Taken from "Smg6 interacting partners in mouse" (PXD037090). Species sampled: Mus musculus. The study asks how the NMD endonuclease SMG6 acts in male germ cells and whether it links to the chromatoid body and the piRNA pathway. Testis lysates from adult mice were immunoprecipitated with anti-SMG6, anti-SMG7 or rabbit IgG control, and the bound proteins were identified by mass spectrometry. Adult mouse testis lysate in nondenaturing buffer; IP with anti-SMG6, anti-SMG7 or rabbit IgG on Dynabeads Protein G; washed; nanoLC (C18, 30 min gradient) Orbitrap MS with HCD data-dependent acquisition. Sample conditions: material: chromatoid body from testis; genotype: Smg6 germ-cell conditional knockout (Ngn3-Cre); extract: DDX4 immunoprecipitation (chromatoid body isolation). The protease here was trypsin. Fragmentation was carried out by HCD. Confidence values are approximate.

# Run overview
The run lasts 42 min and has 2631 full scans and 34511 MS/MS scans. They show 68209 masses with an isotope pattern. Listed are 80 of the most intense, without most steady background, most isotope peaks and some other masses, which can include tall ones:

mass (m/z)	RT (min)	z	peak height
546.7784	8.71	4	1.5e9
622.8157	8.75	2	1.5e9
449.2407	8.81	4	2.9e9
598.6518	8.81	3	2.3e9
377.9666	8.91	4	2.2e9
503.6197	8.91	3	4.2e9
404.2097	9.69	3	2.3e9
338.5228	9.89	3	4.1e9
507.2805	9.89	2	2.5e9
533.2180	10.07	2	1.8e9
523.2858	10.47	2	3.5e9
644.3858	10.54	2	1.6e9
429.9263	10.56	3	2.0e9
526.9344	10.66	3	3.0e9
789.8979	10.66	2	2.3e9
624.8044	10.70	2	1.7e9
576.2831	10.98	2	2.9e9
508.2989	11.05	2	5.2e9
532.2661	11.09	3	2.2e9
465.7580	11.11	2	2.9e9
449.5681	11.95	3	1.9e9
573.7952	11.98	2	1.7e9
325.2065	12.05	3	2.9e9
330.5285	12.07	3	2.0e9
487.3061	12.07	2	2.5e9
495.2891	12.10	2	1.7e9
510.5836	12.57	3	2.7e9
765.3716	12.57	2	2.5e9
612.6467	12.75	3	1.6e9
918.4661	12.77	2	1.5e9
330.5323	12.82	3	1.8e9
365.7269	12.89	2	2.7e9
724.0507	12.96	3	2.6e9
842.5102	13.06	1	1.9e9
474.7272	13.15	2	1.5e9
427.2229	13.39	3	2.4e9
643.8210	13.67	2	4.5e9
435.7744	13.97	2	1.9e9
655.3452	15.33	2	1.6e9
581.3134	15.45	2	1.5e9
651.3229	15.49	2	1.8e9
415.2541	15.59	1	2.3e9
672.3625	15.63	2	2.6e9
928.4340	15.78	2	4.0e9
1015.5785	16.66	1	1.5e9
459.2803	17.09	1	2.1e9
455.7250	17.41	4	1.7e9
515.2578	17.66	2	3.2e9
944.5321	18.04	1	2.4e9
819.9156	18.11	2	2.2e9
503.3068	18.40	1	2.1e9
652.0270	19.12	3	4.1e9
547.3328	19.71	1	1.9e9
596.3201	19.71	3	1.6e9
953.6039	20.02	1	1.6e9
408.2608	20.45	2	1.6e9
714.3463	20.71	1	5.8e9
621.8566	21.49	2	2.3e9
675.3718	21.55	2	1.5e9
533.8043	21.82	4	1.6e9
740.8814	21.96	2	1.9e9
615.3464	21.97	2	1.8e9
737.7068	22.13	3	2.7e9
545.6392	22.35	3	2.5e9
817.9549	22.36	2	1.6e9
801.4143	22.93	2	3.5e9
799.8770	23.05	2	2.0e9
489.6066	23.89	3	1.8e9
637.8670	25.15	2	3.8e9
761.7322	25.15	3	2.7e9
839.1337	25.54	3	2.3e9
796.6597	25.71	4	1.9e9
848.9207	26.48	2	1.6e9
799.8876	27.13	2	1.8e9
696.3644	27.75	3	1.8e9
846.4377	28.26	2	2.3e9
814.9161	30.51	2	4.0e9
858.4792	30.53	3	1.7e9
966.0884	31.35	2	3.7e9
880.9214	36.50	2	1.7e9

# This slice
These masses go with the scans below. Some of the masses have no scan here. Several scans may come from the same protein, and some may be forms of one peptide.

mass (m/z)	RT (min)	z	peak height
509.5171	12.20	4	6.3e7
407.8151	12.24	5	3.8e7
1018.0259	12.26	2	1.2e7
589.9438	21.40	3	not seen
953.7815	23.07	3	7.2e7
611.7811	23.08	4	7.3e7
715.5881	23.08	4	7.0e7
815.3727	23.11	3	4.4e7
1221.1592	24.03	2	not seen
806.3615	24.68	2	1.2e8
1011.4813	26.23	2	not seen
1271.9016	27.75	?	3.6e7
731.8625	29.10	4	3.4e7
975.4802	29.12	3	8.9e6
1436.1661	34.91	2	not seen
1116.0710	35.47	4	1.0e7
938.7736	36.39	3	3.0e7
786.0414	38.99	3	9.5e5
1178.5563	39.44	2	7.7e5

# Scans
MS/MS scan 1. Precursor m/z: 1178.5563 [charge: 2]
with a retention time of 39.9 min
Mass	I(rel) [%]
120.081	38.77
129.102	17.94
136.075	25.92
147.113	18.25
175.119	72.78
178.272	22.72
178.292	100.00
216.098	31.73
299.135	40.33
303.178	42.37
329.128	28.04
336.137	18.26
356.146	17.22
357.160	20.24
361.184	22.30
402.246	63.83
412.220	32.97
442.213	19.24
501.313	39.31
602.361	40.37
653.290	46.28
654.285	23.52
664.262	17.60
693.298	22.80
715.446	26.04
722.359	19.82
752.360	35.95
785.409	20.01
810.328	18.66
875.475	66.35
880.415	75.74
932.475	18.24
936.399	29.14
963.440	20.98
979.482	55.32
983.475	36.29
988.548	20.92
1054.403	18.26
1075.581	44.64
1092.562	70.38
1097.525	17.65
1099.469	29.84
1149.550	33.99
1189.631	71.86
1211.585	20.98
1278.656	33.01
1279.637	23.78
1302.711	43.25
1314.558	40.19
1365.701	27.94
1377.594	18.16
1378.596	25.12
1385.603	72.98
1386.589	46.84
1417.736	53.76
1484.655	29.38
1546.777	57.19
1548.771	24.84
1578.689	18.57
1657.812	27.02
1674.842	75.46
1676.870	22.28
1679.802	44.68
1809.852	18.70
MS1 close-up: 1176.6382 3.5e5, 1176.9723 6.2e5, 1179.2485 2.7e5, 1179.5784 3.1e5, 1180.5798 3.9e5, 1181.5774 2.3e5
First choice: MGFC[+57.0215]SVQEDINSLC[+57.0215]LTVVQR, 99%
From: Hydroxymethylglutaryl-CoA synthase, mitochondrial (Hmgcs2, P54869)
Fragment annotation: {"y14": 1674.842, "y1": 175.119, "y10": 1189.631, "y7": 875.475, "y3": 402.246, "y13": 1546.777, "y12": 1417.736, "y9": 1075.581, "y11": 1302.711, "y2": 303.178, "y5": 602.361, "y4": 501.313, "immonium F": 120.081, "y14-NH3": 1657.812, "y6": 715.446, "y8": 988.548, "b7": 810.328, "b3": 336.137, "b9": 1054.403, "b6-H2O": 664.262}

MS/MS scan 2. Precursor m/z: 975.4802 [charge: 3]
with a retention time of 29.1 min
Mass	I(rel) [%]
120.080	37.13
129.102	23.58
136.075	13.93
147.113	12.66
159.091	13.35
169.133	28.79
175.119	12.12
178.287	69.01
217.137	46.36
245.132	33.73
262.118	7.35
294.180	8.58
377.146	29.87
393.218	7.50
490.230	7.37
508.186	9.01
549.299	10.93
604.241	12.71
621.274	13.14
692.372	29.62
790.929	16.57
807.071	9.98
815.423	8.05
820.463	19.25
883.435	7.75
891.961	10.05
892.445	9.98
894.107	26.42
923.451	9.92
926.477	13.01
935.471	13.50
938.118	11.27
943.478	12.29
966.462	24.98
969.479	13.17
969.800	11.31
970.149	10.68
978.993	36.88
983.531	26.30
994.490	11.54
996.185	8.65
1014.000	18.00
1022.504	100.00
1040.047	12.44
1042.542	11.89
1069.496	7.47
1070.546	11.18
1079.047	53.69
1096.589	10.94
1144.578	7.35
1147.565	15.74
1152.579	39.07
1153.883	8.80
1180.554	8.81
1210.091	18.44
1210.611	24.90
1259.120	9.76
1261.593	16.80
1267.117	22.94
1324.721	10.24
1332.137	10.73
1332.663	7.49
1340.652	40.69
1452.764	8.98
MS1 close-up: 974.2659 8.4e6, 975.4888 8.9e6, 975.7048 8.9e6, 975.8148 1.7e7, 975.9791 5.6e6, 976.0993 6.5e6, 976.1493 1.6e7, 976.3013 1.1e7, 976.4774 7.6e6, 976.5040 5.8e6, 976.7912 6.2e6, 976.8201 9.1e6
First choice: LMFNDFLSSSSDKQNNLYKGLEAFR, 99%
From: Hydroxymethylglutaryl-CoA synthase, mitochondrial (Hmgcs2, P54869)
Fragment annotation: {"y18 2+": 1022.504, "y19 2+": 1079.047, "a2": 217.137, "y23 2+": 1340.652, "y20 2+": 1152.579, "immonium F": 120.080, "y17 2+": 978.993, "b2": 245.132, "int FND": 377.146, "y6": 692.372, "y23 3+": 894.107, "y8": 983.531, "y22 2+": 1267.117, "y7": 820.463, "y21 2+": 1210.091, "y18-NH3 2+": 1014.000, "y13 2+": 790.929, "immonium Y": 136.075, "y16 2+": 935.471, "precursor-H2O 3+": 969.479, "b5": 621.274, "y16-H2O 2+": 926.477, "b5-NH3": 604.241, "y1": 175.119, "precursor-NH3 3+": 969.800, "y19-NH3 2+": 1070.546, "y23-NH3 2+": 1332.137, "y15 2+": 891.961, "int MFND": 508.186, "y12": 1452.764, "y15-NH3 2+": 883.435, "y3": 393.218, "int NDFL": 490.230, "int FN": 262.118}

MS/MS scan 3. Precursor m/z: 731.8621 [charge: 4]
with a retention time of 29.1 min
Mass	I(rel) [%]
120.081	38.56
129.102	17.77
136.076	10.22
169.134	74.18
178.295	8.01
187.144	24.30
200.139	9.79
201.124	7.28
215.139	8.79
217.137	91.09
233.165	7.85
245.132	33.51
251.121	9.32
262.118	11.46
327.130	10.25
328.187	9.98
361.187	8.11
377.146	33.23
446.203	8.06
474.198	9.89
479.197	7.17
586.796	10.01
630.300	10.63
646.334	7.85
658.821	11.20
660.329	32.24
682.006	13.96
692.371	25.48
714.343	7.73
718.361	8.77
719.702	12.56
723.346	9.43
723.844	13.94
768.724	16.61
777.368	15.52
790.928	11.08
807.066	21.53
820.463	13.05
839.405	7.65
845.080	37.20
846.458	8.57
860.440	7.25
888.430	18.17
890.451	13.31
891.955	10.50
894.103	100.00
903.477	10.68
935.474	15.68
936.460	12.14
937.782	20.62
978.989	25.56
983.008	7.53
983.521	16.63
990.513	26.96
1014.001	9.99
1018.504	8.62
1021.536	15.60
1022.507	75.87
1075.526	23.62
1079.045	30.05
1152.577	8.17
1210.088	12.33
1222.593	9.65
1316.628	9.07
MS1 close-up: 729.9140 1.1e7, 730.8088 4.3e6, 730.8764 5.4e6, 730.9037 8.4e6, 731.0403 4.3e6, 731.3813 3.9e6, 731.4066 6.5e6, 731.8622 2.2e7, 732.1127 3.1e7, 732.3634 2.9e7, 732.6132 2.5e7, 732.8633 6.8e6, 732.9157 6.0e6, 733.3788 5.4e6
Same neutral mass as scan 2, in a different charge state and at about the same time. The peaks in common include scan 2's y15 2+, y16 2+, y17 2+, y18 2+, y19 2+, y20 2+, y21 2+ and y23 3+.
First choice: LMFNDFLSSSSDKQNNLYKGLEAFR, 99%
From: Hydroxymethylglutaryl-CoA synthase, mitochondrial (Hmgcs2, P54869)
Fragment annotation: {"y23 3+": 894.103, "a2": 217.137, "y18 2+": 1022.507, "immonium F": 120.081, "y22 3+": 845.080, "b2": 245.132, "int FND": 377.146, "y19 2+": 1079.045, "y17 2+": 978.989, "y6": 692.371, "y21 3+": 807.066, "y24 3+": 937.782, "y8": 983.521, "y20 3+": 768.724, "y16 2+": 935.474, "y18 3+": 682.006, "y7": 820.463, "y19 3+": 719.702, "y21 2+": 1210.088, "int FN": 262.118, "y13 2+": 790.928, "y15 2+": 891.955, "immonium Y": 136.076, "y18-NH3 2+": 1014.001, "y12-NH3 2+": 718.361, "y20 2+": 1152.577, "int LS": 201.124}

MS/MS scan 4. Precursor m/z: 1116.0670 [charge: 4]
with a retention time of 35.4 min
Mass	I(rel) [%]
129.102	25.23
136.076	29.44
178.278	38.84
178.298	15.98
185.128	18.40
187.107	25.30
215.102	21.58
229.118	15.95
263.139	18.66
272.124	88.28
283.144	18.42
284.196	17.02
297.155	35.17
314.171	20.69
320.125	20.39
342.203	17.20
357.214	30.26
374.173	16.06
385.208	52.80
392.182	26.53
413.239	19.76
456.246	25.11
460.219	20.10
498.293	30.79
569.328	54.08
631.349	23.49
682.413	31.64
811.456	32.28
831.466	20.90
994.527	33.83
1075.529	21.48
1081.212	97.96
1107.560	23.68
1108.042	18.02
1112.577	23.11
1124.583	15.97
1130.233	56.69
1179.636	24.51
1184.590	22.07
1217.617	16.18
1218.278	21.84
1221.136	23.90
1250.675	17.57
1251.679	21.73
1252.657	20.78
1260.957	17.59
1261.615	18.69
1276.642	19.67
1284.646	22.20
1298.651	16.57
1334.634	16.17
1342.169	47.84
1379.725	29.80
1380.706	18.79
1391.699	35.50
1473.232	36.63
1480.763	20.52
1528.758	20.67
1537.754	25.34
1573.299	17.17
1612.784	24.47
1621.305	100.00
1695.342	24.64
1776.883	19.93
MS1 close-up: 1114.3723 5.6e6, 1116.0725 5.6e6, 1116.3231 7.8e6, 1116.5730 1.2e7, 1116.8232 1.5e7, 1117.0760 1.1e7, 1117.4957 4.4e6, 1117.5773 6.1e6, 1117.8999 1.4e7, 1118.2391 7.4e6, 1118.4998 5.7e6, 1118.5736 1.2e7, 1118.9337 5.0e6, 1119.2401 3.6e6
First choice: DVGILALEVYFPAQYVDQTDLEKFNNVEAGKYTVGLGQTR, 99%
From: Hydroxymethylglutaryl-CoA synthase, mitochondrial (Hmgcs2, P54869)
Fragment annotation: {"y29 2+": 1621.305, "y29 3+": 1081.212, "b3": 272.124, "y30 3+": 1130.233, "b6": 569.328, "b4": 385.208, "y24 2+": 1342.169, "y26 2+": 1473.232, "y25 2+": 1391.699, "int PAQ": 297.155, "y9": 994.527, "b8": 811.456, "b7": 682.413, "b5": 498.293, "a4": 357.214, "y13": 1379.725, "immonium Y": 136.076, "int EVY": 392.182, "a2": 187.107, "y11": 1179.636, "y29-NH3 2+": 1612.784, "y6": 631.349, "y20 2+": 1112.577, "y23 2+": 1284.646, "y31 3+": 1184.590, "y12 M+1": 1251.679, "b2": 215.102, "y8": 831.466, "int ALE": 314.171, "y27-NH3 2+": 1528.758, "int PAQY": 460.219, "int ALEV": 413.239, "int VY": 263.139, "int LA": 185.128, "y12": 1250.675, "int LEV": 342.203, "int GIL": 284.196, "y32 3+": 1217.617, "int EVY-H2O": 374.173, "int EV": 229.118}

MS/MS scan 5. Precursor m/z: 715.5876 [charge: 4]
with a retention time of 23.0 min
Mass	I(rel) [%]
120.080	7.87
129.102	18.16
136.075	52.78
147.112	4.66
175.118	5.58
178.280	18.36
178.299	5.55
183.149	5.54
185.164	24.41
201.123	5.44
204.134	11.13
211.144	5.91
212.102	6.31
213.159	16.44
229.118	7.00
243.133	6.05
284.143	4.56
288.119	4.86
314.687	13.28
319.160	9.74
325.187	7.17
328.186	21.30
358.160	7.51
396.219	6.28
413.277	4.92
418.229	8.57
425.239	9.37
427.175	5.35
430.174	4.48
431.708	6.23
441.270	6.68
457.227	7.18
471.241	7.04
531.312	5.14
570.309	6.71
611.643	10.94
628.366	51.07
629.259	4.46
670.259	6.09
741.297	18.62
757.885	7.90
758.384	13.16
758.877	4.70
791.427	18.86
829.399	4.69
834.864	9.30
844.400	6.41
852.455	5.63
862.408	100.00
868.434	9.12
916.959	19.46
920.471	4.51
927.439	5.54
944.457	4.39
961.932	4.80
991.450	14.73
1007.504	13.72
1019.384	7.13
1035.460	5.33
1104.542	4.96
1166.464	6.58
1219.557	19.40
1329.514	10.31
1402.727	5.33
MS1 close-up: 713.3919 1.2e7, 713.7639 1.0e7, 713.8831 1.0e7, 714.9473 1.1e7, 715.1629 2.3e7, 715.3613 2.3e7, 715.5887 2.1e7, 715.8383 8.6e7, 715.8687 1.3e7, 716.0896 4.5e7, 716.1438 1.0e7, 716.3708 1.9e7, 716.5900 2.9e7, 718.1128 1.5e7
First choice: GTHMENAYDFYKPNLASEYPLVDGK, 99%
From: Hydroxymethylglutaryl-CoA synthase, mitochondrial (Hmgcs2, P54869)
Fragment annotation: {"immonium Y": 136.075, "y6": 628.366, "int LVD": 328.186, "y7": 791.427, "b7": 741.297, "y1-H2O": 129.102, "y9": 1007.504, "y6 2+": 314.687, "y2": 204.134, "b11": 1329.514, "y3": 319.160, "int PLVD": 425.239, "b14 2+": 834.864, "y4": 418.229, "immonium F": 120.080, "int PNL": 325.187, "b9": 1019.384, "b10": 1166.464, "y7 2+": 396.219, "b6": 670.259, "b4": 427.175, "y13": 1402.727, "y5": 531.312, "int ASE": 288.119, "y1": 147.112, "y8": 920.471}

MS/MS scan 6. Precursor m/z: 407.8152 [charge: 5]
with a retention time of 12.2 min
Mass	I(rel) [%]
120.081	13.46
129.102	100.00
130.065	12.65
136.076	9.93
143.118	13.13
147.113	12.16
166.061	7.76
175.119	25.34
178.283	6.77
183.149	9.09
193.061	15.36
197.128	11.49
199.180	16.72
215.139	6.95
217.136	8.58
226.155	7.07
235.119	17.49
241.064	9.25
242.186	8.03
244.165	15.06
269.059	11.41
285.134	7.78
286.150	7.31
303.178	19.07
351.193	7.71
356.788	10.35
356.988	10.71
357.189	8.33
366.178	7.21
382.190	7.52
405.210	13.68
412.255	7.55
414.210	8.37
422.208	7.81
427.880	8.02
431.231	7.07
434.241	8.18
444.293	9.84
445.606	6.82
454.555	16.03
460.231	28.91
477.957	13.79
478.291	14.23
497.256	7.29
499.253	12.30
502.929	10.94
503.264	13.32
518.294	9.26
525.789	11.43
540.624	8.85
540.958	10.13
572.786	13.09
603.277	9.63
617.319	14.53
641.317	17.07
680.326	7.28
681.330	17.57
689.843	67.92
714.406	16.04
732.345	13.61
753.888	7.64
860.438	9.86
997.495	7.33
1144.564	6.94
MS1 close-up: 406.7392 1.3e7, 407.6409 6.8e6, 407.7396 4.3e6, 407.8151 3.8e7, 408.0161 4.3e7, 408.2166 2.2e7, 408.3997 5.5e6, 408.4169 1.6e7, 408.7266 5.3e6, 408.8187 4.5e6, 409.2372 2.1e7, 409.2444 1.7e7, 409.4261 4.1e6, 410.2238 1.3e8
First choice: NGMILKPHFHKDWQQR, 99%
From: Large ribosomal subunit protein eL13 (Rpl13, P47963)
Fragment annotation: {"y10 2+": 689.843, "y10 3+": 460.231, "y1": 175.119, "y2": 303.178, "y10-NH3 2+": 681.330, "y9 2+": 641.317, "y4": 617.319, "y5": 732.345, "immonium F": 120.081, "y11 3+ M+1": 503.264, "y8 2+": 572.786, "y7 2+": 499.253, "y11 3+": 502.929, "y12 3+ M+1": 540.958, "y6": 860.438, "y12 3+": 540.624, "y3-NH3": 414.210, "y9 3+": 427.880, "y6-NH3 2+": 422.208, "y11 2+": 753.888, "y8 3+": 382.190, "y7": 997.495, "y2-NH3": 286.150, "y8": 1144.564}

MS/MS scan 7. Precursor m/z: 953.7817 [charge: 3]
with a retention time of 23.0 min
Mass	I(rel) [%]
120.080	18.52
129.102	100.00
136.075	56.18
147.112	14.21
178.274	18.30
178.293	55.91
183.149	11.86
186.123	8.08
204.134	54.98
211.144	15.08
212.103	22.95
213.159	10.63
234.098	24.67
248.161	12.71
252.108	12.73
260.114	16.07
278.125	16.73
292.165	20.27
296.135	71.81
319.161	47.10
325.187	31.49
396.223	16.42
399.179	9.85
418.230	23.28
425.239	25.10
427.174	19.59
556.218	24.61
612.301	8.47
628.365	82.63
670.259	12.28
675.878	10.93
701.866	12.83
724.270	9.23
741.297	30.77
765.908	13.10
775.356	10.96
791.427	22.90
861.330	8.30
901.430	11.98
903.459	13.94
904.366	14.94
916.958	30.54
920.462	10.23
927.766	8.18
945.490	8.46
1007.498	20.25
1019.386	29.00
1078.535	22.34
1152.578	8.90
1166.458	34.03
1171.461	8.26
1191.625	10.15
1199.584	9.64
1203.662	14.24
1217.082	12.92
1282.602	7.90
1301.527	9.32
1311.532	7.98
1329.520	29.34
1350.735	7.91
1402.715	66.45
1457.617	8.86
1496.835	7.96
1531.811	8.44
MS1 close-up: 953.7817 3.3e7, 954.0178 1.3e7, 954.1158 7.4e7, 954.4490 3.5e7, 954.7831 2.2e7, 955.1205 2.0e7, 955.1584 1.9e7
Same neutral mass as scan 5, in a different charge state and at about the same time. Shared peaks include that scan's y3, y4, y6, y7, y7 2+, y8, y9 and y13.
First choice: GTHMENAYDFYKPNLASEYPLVDGK, 99%
From: Hydroxymethylglutaryl-CoA synthase, mitochondrial (Hmgcs2, P54869)
Fragment annotation: {"y1-H2O": 129.102, "y6": 628.365, "b3": 296.135, "y13": 1402.715, "immonium Y": 136.075, "y2": 204.134, "y3": 319.161, "b10": 1166.458, "int PNL": 325.187, "b7": 741.297, "b11": 1329.520, "b9": 1019.386, "int PLVD": 425.239, "b5": 556.218, "y4": 418.230, "int PN": 212.103, "y7": 791.427, "y10": 1078.535, "int YK": 292.165, "y9": 1007.498, "b4": 427.174, "immonium F": 120.080, "b3-H2O": 278.125, "y7 2+": 396.223, "int PL": 211.144, "b8": 904.366, "y1": 147.112, "y14 2+": 765.908, "y21 2+": 1217.082, "y13 2+": 701.866, "b6": 670.259, "int PL-CO": 183.149, "int LV": 213.159, "y8": 920.462, "y11": 1191.625, "a4": 399.179, "a11": 1301.527, "b7-NH3": 724.270, "b12": 1457.617, "int PNLASE": 612.301, "y2-H2O": 186.123, "y22 2+": 1282.602}

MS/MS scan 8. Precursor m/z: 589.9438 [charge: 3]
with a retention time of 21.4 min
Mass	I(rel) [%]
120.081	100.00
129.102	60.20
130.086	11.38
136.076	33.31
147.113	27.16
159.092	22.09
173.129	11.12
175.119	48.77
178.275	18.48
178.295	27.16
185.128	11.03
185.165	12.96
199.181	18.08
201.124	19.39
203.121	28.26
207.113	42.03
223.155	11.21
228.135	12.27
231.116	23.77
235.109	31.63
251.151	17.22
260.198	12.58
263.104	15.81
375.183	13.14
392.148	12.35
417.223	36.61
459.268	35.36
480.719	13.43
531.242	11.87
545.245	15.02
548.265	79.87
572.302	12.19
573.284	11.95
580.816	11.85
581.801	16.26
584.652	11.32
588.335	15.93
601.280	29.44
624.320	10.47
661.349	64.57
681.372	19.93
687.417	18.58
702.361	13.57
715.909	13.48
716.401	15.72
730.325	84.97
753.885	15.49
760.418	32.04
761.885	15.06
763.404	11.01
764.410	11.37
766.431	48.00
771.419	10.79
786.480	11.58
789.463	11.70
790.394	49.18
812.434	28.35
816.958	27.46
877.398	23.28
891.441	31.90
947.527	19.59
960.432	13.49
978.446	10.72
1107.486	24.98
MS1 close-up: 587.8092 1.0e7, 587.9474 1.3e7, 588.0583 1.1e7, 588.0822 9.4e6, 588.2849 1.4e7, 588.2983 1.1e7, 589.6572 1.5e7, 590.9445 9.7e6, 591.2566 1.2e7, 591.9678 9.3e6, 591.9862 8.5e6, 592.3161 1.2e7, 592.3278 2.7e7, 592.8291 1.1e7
First choice: RMSPEEFTEIMNQR, 99%
From: Hydroxymethylglutaryl-CoA synthase, mitochondrial (Hmgcs2, P54869)
Fragment annotation: {"immonium F": 120.081, "b6": 730.325, "y4": 548.265, "y5": 661.349, "y6": 790.394, "y1": 175.119, "y3": 417.223, "y7": 891.441, "b5": 601.280, "b9": 1107.486, "b7": 877.398, "b9-H2O 2+": 545.245, "b8-H2O": 960.432, "b8-H2O 2+": 480.719, "b3": 375.183, "a5": 573.284, "y4-NH3": 531.242, "b8": 978.446}

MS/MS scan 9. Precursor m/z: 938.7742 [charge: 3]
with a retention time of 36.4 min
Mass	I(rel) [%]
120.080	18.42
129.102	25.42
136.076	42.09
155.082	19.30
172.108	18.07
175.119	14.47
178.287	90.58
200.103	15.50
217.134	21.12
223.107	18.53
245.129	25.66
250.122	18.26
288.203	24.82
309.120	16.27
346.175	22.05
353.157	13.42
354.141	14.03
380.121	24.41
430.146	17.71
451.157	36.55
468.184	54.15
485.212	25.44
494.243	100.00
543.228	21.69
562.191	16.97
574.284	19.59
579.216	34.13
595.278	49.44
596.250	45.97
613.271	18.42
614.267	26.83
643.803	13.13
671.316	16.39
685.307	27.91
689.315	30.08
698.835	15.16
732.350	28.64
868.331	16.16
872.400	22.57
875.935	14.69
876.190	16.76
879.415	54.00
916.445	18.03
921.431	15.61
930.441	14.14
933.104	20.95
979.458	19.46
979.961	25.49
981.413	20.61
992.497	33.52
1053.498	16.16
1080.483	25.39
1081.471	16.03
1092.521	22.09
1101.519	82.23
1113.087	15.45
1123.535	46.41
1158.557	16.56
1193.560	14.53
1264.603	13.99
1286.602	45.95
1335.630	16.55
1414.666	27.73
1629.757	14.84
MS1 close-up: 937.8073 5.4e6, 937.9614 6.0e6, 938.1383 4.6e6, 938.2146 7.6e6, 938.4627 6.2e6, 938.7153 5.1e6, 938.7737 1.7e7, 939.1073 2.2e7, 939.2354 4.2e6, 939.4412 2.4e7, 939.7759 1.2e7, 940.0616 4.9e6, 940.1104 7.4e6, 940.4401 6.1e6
First choice: QAGNNQPFTLDDVQYMIFHTPFCK, 99%
From: Hydroxymethylglutaryl-CoA synthase, mitochondrial (Hmgcs2, P54869)
Fragment annotation: {"y4": 494.243, "y18 2+": 1101.519, "b5-NH3": 468.184, "y7": 879.415, "y9": 1123.535, "b6-NH3": 596.250, "y10": 1286.602, "immonium Y": 136.076, "y8": 992.497, "int PFTLDD": 689.315, "y6": 732.350, "y11": 1414.666, "int PF": 245.129, "y16 2+ M+1": 979.961, "b5": 485.212, "y1-H2O": 129.102, "y14 2+": 872.400, "y18-H2O 2+": 1092.521, "int PFT": 346.175, "int PF-CO": 217.134, "precursor-NH3 3+": 933.104, "int PFTLD": 574.284, "y16 2+": 979.458, "immonium F": 120.080, "b6": 613.271, "y2": 250.122, "a2": 172.108, "b10-H2O": 1053.498, "b2": 200.103, "y11-H2O 2+": 698.835, "b4-NH3": 354.141, "b4-H2O": 353.157, "y10 2+": 643.803}

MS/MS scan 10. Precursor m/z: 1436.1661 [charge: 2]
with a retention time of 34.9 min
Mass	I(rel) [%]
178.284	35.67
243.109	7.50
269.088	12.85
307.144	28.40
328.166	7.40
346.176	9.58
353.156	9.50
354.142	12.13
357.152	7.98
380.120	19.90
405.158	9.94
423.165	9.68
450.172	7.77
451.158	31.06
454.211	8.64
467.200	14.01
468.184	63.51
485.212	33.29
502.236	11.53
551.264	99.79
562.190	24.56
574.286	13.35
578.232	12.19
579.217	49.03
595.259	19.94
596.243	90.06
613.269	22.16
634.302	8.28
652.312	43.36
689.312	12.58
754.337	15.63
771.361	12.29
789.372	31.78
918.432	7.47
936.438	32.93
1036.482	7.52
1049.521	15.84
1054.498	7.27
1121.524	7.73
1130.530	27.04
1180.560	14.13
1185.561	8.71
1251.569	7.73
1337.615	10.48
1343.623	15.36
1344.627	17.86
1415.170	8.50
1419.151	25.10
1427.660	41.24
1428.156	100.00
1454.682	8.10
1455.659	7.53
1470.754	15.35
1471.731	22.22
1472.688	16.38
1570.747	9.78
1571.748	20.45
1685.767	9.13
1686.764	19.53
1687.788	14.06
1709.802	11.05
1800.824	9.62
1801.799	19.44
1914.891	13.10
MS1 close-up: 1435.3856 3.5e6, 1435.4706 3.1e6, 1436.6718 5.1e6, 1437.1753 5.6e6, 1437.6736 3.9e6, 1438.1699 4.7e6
Against scan 9, this peptide measures about 57.02 Da heavier. Shared peaks include scan 9's b5 and b6. Moved by the same mass: scan 9's y2 to 307.144, y4 to 551.264, y6 to 789.372, y7 to 936.438, y8 to 1049.521.
First choice: QAGNNQPFTLDDVQYMIFHTPFC[+57.0215]K, 99%
From: Hydroxymethylglutaryl-CoA synthase, mitochondrial (Hmgcs2, P54869)
Fragment annotation: {"precursor-NH3 2+ M+1": 1428.156, "y4": 551.264, "b6-NH3": 596.243, "b5-NH3": 468.184, "y5": 652.312, "precursor-NH3 2+": 1427.660, "b5": 485.212, "y7": 936.438, "y6": 789.372, "y2": 307.144, "b6": 613.269, "b6-H2O": 595.259, "y10 M+1": 1344.627, "y8": 1049.521, "y10": 1343.623, "y9": 1180.560, "b5-H2O": 467.200, "int PFTLD": 574.286, "int PFTLDD": 689.312, "y6-H2O": 771.361, "b4-NH3": 354.142, "int PFC[+57.0215]": 405.158, "y12": 1570.747, "y14": 1800.824, "int PFT": 346.176, "b4-H2O": 353.156, "y13": 1685.767, "y19-NH3 2+": 1185.561, "y3": 454.211, "y5-H2O": 634.302, "int NNQ": 357.152, "y18-NH3 2+": 1121.524, "int NQ": 243.109, "y7-H2O": 918.432, "int PFT-H2O": 328.166, "b10-NH3": 1054.498}

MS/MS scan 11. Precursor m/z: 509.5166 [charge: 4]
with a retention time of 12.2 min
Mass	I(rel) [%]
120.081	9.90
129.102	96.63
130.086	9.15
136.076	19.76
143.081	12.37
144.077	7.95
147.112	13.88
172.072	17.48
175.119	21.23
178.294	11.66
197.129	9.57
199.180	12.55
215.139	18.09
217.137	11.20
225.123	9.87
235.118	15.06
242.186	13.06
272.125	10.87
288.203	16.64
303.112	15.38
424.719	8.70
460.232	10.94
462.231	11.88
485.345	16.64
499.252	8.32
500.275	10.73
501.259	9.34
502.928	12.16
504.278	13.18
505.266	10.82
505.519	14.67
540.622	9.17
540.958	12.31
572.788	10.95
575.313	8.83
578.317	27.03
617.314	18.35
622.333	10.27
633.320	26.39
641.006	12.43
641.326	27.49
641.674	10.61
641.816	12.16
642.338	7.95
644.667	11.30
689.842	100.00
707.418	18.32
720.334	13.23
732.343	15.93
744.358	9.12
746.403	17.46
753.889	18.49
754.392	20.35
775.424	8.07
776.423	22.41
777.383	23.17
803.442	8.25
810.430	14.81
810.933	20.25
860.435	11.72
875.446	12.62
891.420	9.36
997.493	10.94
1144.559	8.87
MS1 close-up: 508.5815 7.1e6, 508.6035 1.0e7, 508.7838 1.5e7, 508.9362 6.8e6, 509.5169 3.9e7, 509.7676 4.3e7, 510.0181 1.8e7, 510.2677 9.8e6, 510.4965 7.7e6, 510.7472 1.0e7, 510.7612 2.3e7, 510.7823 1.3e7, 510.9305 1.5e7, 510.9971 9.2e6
Same neutral mass as scan 6, in a different charge state and at about the same time. Recurring here: that scan's y7 2+, y8, y8 2+, y10 2+, y10 3+, y11 2+, y11 3+ and y12 3+.
First choice: NGMILKPHFHKDWQQR, 99%
From: Large ribosomal subunit protein eL13 (Rpl13, P47963)
Fragment annotation: {"y10 2+": 689.842, "y13 3+": 578.317, "y1": 175.119, "y11 2+ M+1": 754.392, "y12 2+ M+1": 810.933, "y11 2+": 753.889, "y4": 617.314, "b2": 172.072, "y5": 732.343, "b3": 303.112, "y12 2+": 810.430, "y15 3+": 641.006, "y12 3+ M+1": 540.958, "y11 3+": 502.928, "y6": 860.435, "y8 2+": 572.788, "y7": 997.493, "y10 3+": 460.232, "immonium F": 120.081, "y12 3+": 540.622, "y8": 1144.559, "y7 2+": 499.252, "a2": 144.077}

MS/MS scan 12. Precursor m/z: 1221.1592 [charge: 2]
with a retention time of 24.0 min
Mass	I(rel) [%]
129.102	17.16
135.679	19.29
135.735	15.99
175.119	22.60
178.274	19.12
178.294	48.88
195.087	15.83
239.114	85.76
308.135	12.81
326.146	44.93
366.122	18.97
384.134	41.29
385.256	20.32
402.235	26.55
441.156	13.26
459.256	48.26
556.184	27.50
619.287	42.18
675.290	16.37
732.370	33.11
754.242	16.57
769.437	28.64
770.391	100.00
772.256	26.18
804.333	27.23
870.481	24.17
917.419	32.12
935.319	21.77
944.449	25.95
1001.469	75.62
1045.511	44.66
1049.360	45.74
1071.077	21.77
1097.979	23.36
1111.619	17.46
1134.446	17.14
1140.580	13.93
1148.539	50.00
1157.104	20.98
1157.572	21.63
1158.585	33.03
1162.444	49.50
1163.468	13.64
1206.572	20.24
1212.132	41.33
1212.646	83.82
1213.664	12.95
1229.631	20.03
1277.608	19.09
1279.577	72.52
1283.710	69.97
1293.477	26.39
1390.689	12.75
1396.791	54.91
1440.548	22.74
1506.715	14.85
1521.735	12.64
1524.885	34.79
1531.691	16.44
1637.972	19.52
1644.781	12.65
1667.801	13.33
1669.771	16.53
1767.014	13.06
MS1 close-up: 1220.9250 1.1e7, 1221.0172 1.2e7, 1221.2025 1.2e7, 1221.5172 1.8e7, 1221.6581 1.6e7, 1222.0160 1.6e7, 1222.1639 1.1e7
First choice: KGDSSAEELKLATQLTGPVMPIR, 99%
From: Large ribosomal subunit protein eL13 (Rpl13, P47963)
Fragment annotation: {"precursor-NH3 2+": 1212.646, "y12": 1283.710, "y13": 1396.791, "b10": 1045.511, "precursor-H2O 2+": 1212.132, "y14": 1524.885, "b11": 1158.585, "b9": 917.419, "y7": 769.437, "b8": 804.333, "y8": 870.481, "y1": 175.119, "y20 2+": 1071.077, "y22 2+": 1157.104, "y3": 385.256, "b12": 1229.631, "y15": 1637.972, "y10": 1111.619, "b7": 675.290, "b11-H2O": 1140.580, "y16": 1767.014}

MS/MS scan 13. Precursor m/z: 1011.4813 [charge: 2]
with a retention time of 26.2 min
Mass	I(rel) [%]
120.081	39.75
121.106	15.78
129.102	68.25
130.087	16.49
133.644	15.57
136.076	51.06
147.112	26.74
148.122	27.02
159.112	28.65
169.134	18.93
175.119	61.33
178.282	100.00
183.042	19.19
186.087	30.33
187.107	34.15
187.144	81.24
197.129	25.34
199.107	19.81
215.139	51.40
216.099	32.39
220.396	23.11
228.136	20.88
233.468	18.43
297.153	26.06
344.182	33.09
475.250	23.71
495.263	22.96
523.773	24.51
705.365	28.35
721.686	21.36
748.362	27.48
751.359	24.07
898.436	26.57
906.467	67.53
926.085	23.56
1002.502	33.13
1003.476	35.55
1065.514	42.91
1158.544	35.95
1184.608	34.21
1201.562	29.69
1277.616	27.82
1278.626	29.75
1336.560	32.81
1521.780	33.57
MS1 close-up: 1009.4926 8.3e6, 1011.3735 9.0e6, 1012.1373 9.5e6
First choice: no peptide assigned

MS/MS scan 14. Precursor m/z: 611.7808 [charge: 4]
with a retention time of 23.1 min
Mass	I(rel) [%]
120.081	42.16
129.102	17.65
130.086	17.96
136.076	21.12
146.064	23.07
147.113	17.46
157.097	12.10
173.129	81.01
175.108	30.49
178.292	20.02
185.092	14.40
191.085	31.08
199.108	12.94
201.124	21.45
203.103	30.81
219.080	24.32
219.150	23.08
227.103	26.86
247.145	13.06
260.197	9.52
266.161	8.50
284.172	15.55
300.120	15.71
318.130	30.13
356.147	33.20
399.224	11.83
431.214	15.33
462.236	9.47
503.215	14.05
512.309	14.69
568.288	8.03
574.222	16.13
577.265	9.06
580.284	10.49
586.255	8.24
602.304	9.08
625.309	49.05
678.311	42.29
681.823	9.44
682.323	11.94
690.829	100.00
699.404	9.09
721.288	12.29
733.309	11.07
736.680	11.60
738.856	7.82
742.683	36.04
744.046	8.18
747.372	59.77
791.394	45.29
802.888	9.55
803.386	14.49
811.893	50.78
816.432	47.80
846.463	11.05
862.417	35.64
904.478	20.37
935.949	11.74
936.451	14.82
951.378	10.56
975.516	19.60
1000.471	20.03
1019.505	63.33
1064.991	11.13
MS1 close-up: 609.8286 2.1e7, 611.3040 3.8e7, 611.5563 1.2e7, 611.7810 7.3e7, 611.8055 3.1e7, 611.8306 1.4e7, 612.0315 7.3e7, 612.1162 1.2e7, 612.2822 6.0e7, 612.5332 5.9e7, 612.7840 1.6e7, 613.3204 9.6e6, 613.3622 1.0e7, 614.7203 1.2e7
First choice: MSPEEFTEIMNQREQFYHK, 99%
From: Hydroxymethylglutaryl-CoA synthase, mitochondrial (Hmgcs2, P54869)
Fragment annotation: {"y10 2+": 690.829, "y11 2+": 747.372, "y12 2+": 811.893, "y9 2+": 625.309, "immonium F": 120.081, "y17 3+": 742.683, "y13 2+": 862.417, "int PEE": 356.147, "a2": 191.085, "int PE": 227.103, "b2": 219.080, "immonium Y": 136.076, "y15 2+": 1000.471, "y1-NH3": 130.086, "y1-H2O": 129.102, "y1": 147.113, "b5": 574.222, "y2": 284.172, "y14 2+ M+1": 936.451, "y12-NH3 2+": 803.386, "int SP": 185.092, "int PEEF": 503.215, "int PE-CO": 199.108, "b6": 721.288, "int SP-CO": 157.097, "y10-H2O 2+ M+1": 682.323, "y14 2+": 935.949, "y16 2+": 1064.991, "int PEEFTE": 733.309, "b8": 951.378, "y12-H2O 2+": 802.888, "y10-H2O 2+": 681.823, "y2-H2O": 266.161, "y8 2+": 568.288, "y11-NH3 2+": 738.856}

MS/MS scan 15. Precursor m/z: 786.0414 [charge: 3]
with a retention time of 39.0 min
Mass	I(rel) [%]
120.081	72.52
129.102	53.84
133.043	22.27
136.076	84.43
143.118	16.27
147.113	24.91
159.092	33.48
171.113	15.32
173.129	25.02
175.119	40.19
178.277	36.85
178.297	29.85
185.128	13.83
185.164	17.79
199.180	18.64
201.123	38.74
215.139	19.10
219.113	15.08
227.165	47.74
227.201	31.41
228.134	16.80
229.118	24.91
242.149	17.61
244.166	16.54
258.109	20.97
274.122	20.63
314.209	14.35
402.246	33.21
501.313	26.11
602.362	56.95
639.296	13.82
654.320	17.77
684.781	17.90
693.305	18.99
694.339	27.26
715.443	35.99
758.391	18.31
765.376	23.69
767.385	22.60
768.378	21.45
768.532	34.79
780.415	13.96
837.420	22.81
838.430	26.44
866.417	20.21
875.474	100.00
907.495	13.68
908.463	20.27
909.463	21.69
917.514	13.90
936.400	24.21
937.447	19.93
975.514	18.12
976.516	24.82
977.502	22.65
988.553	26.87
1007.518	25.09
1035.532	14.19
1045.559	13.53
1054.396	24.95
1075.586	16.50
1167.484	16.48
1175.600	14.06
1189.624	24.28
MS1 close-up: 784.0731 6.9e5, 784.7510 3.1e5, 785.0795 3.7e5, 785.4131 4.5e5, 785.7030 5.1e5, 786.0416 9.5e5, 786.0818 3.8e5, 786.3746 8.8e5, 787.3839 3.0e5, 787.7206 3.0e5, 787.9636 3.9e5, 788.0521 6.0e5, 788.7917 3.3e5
The same neutral mass as scan 1, in a different charge state. The peaks in common include scan 1's y3, y4, y5, y6, y7, y8, y9 and y10.
First choice: MGFC[+57.0215]SVQEDINSLC[+57.0215]LTVVQR, 99%
From: Hydroxymethylglutaryl-CoA synthase, mitochondrial (Hmgcs2, P54869)
Fragment annotation: {"y7": 875.474, "immonium F": 120.081, "y5": 602.362, "y1": 175.119, "y6": 715.443, "y3": 402.246, "y8": 988.553, "y4": 501.313, "b9": 1054.396, "y10": 1189.624, "y13-NH3 2+": 765.376, "immonium C(cam)": 133.043, "y9": 1075.586, "b10": 1167.484, "int LTV": 314.209}

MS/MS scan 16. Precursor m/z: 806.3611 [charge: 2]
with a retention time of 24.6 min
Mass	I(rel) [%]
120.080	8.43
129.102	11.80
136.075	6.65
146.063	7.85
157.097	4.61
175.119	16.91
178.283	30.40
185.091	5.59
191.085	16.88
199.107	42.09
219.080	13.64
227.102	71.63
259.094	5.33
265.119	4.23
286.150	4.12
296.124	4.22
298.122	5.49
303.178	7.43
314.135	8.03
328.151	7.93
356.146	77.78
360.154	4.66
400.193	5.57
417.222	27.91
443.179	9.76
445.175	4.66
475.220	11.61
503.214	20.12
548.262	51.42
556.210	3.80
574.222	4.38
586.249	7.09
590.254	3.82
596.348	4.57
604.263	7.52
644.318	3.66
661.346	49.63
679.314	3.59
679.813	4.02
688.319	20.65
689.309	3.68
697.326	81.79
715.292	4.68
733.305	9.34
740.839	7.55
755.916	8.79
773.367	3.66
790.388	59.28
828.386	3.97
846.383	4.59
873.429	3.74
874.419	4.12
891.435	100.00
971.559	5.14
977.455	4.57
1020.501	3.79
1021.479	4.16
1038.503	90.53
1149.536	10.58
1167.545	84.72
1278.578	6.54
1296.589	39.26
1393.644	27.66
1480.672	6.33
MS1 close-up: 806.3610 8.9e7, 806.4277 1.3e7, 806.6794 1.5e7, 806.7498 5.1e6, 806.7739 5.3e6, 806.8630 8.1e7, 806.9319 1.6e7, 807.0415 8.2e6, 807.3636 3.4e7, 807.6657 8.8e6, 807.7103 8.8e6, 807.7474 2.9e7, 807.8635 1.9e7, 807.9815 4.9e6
Compared with scan 8, the neutral mass is about 156.10 Da lighter. The peaks in common include scan 8's y1, y3, y4, y5, y6 and y7. Shifted by that mass: scan 8's b3 to 219.080 (b2 here), b5 to 445.175 (b4 here), b6 to 574.222 (b5 here).
First choice: MSPEEFTEIMNQR, 99%
From: Hydroxymethylglutaryl-CoA synthase, mitochondrial (Hmgcs2, P54869)
Fragment annotation: {"y7": 891.435, "y8": 1038.503, "y9": 1167.545, "y11 2+": 697.326, "int PEE": 356.146, "int PE": 227.102, "y6": 790.388, "y4": 548.262, "y5": 661.346, "int PE-CO": 199.107, "y10": 1296.589, "y3": 417.222, "y11": 1393.644, "y11-H2O 2+": 688.319, "int PEEF": 503.214, "y1": 175.119, "a2": 191.085, "b2": 219.080, "int TEIM": 475.220, "y9-H2O": 1149.536, "int SPEE": 443.179, "int PEEFTE": 733.305, "immonium F": 120.080, "int SPE": 314.135, "y12 2+": 740.839, "int PEEFT": 604.263, "y2": 303.178, "y10-H2O": 1278.578, "y12": 1480.672, "int SP": 185.091, "y3-NH3": 400.193, "b3-H2O": 298.122, "int EE": 259.094, "b4": 445.175, "int SP-CO": 157.097, "b5": 574.222, "int SPE-H2O": 296.124, "y8-NH3": 1021.479, "y2-NH3": 286.150, "b5-H2O": 556.210, "y8-H2O": 1020.501, "y7-H2O": 873.429, "y5-NH3": 644.318, "y6-NH3": 773.367}

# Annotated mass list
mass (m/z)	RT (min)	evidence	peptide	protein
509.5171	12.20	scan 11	NGMILKPHFHKDWQQR	Rpl13
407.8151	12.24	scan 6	NGMILKPHFHKDWQQR	Rpl13
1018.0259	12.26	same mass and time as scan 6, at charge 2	NGMILKPHFHKDWQQR	Rpl13
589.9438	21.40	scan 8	RMSPEEFTEIMNQR	Hmgcs2
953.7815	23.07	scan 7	GTHMENAYDFYKPNLASEYPLVDGK	Hmgcs2
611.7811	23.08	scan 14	MSPEEFTEIMNQREQFYHK	Hmgcs2
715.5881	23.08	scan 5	GTHMENAYDFYKPNLASEYPLVDGK	Hmgcs2
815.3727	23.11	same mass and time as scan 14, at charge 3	MSPEEFTEIMNQREQFYHK	Hmgcs2
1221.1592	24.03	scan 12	KGDSSAEELKLATQLTGPVMPIR	Rpl13
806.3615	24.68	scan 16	MSPEEFTEIMNQR	Hmgcs2
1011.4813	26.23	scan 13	not assigned	-
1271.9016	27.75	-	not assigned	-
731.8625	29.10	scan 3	LMFNDFLSSSSDKQNNLYKGLEAFR	Hmgcs2
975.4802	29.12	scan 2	LMFNDFLSSSSDKQNNLYKGLEAFR	Hmgcs2
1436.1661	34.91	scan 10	QAGNNQPFTLDDVQYMIFHTPFC[+57.0215]K	Hmgcs2
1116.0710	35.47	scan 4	DVGILALEVYFPAQYVDQTDLEKFNNVEAGKYTVGLGQTR	Hmgcs2
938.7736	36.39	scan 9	QAGNNQPFTLDDVQYMIFHTPFCK	Hmgcs2
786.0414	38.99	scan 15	MGFC[+57.0215]SVQEDINSLC[+57.0215]LTVVQR	Hmgcs2
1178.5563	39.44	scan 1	MGFC[+57.0215]SVQEDINSLC[+57.0215]LTVVQR	Hmgcs2

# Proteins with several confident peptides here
- Scans 1, 2, 3, 4, 5, 7, 8, 9, 10, 14, 15 and 16: 8 peptides of Hydroxymethylglutaryl-CoA synthase, mitochondrial (Hmgcs2, P54869). These scans cover residues 53-112, 232-256, 283-306, 315-339 and 454-473 of its 508 residues.
- Scans 6, 11 and 12: 2 peptides of Large ribosomal subunit protein eL13 (Rpl13, P47963). These scans cover residues 6-21 and 136-158 of its 211 residues.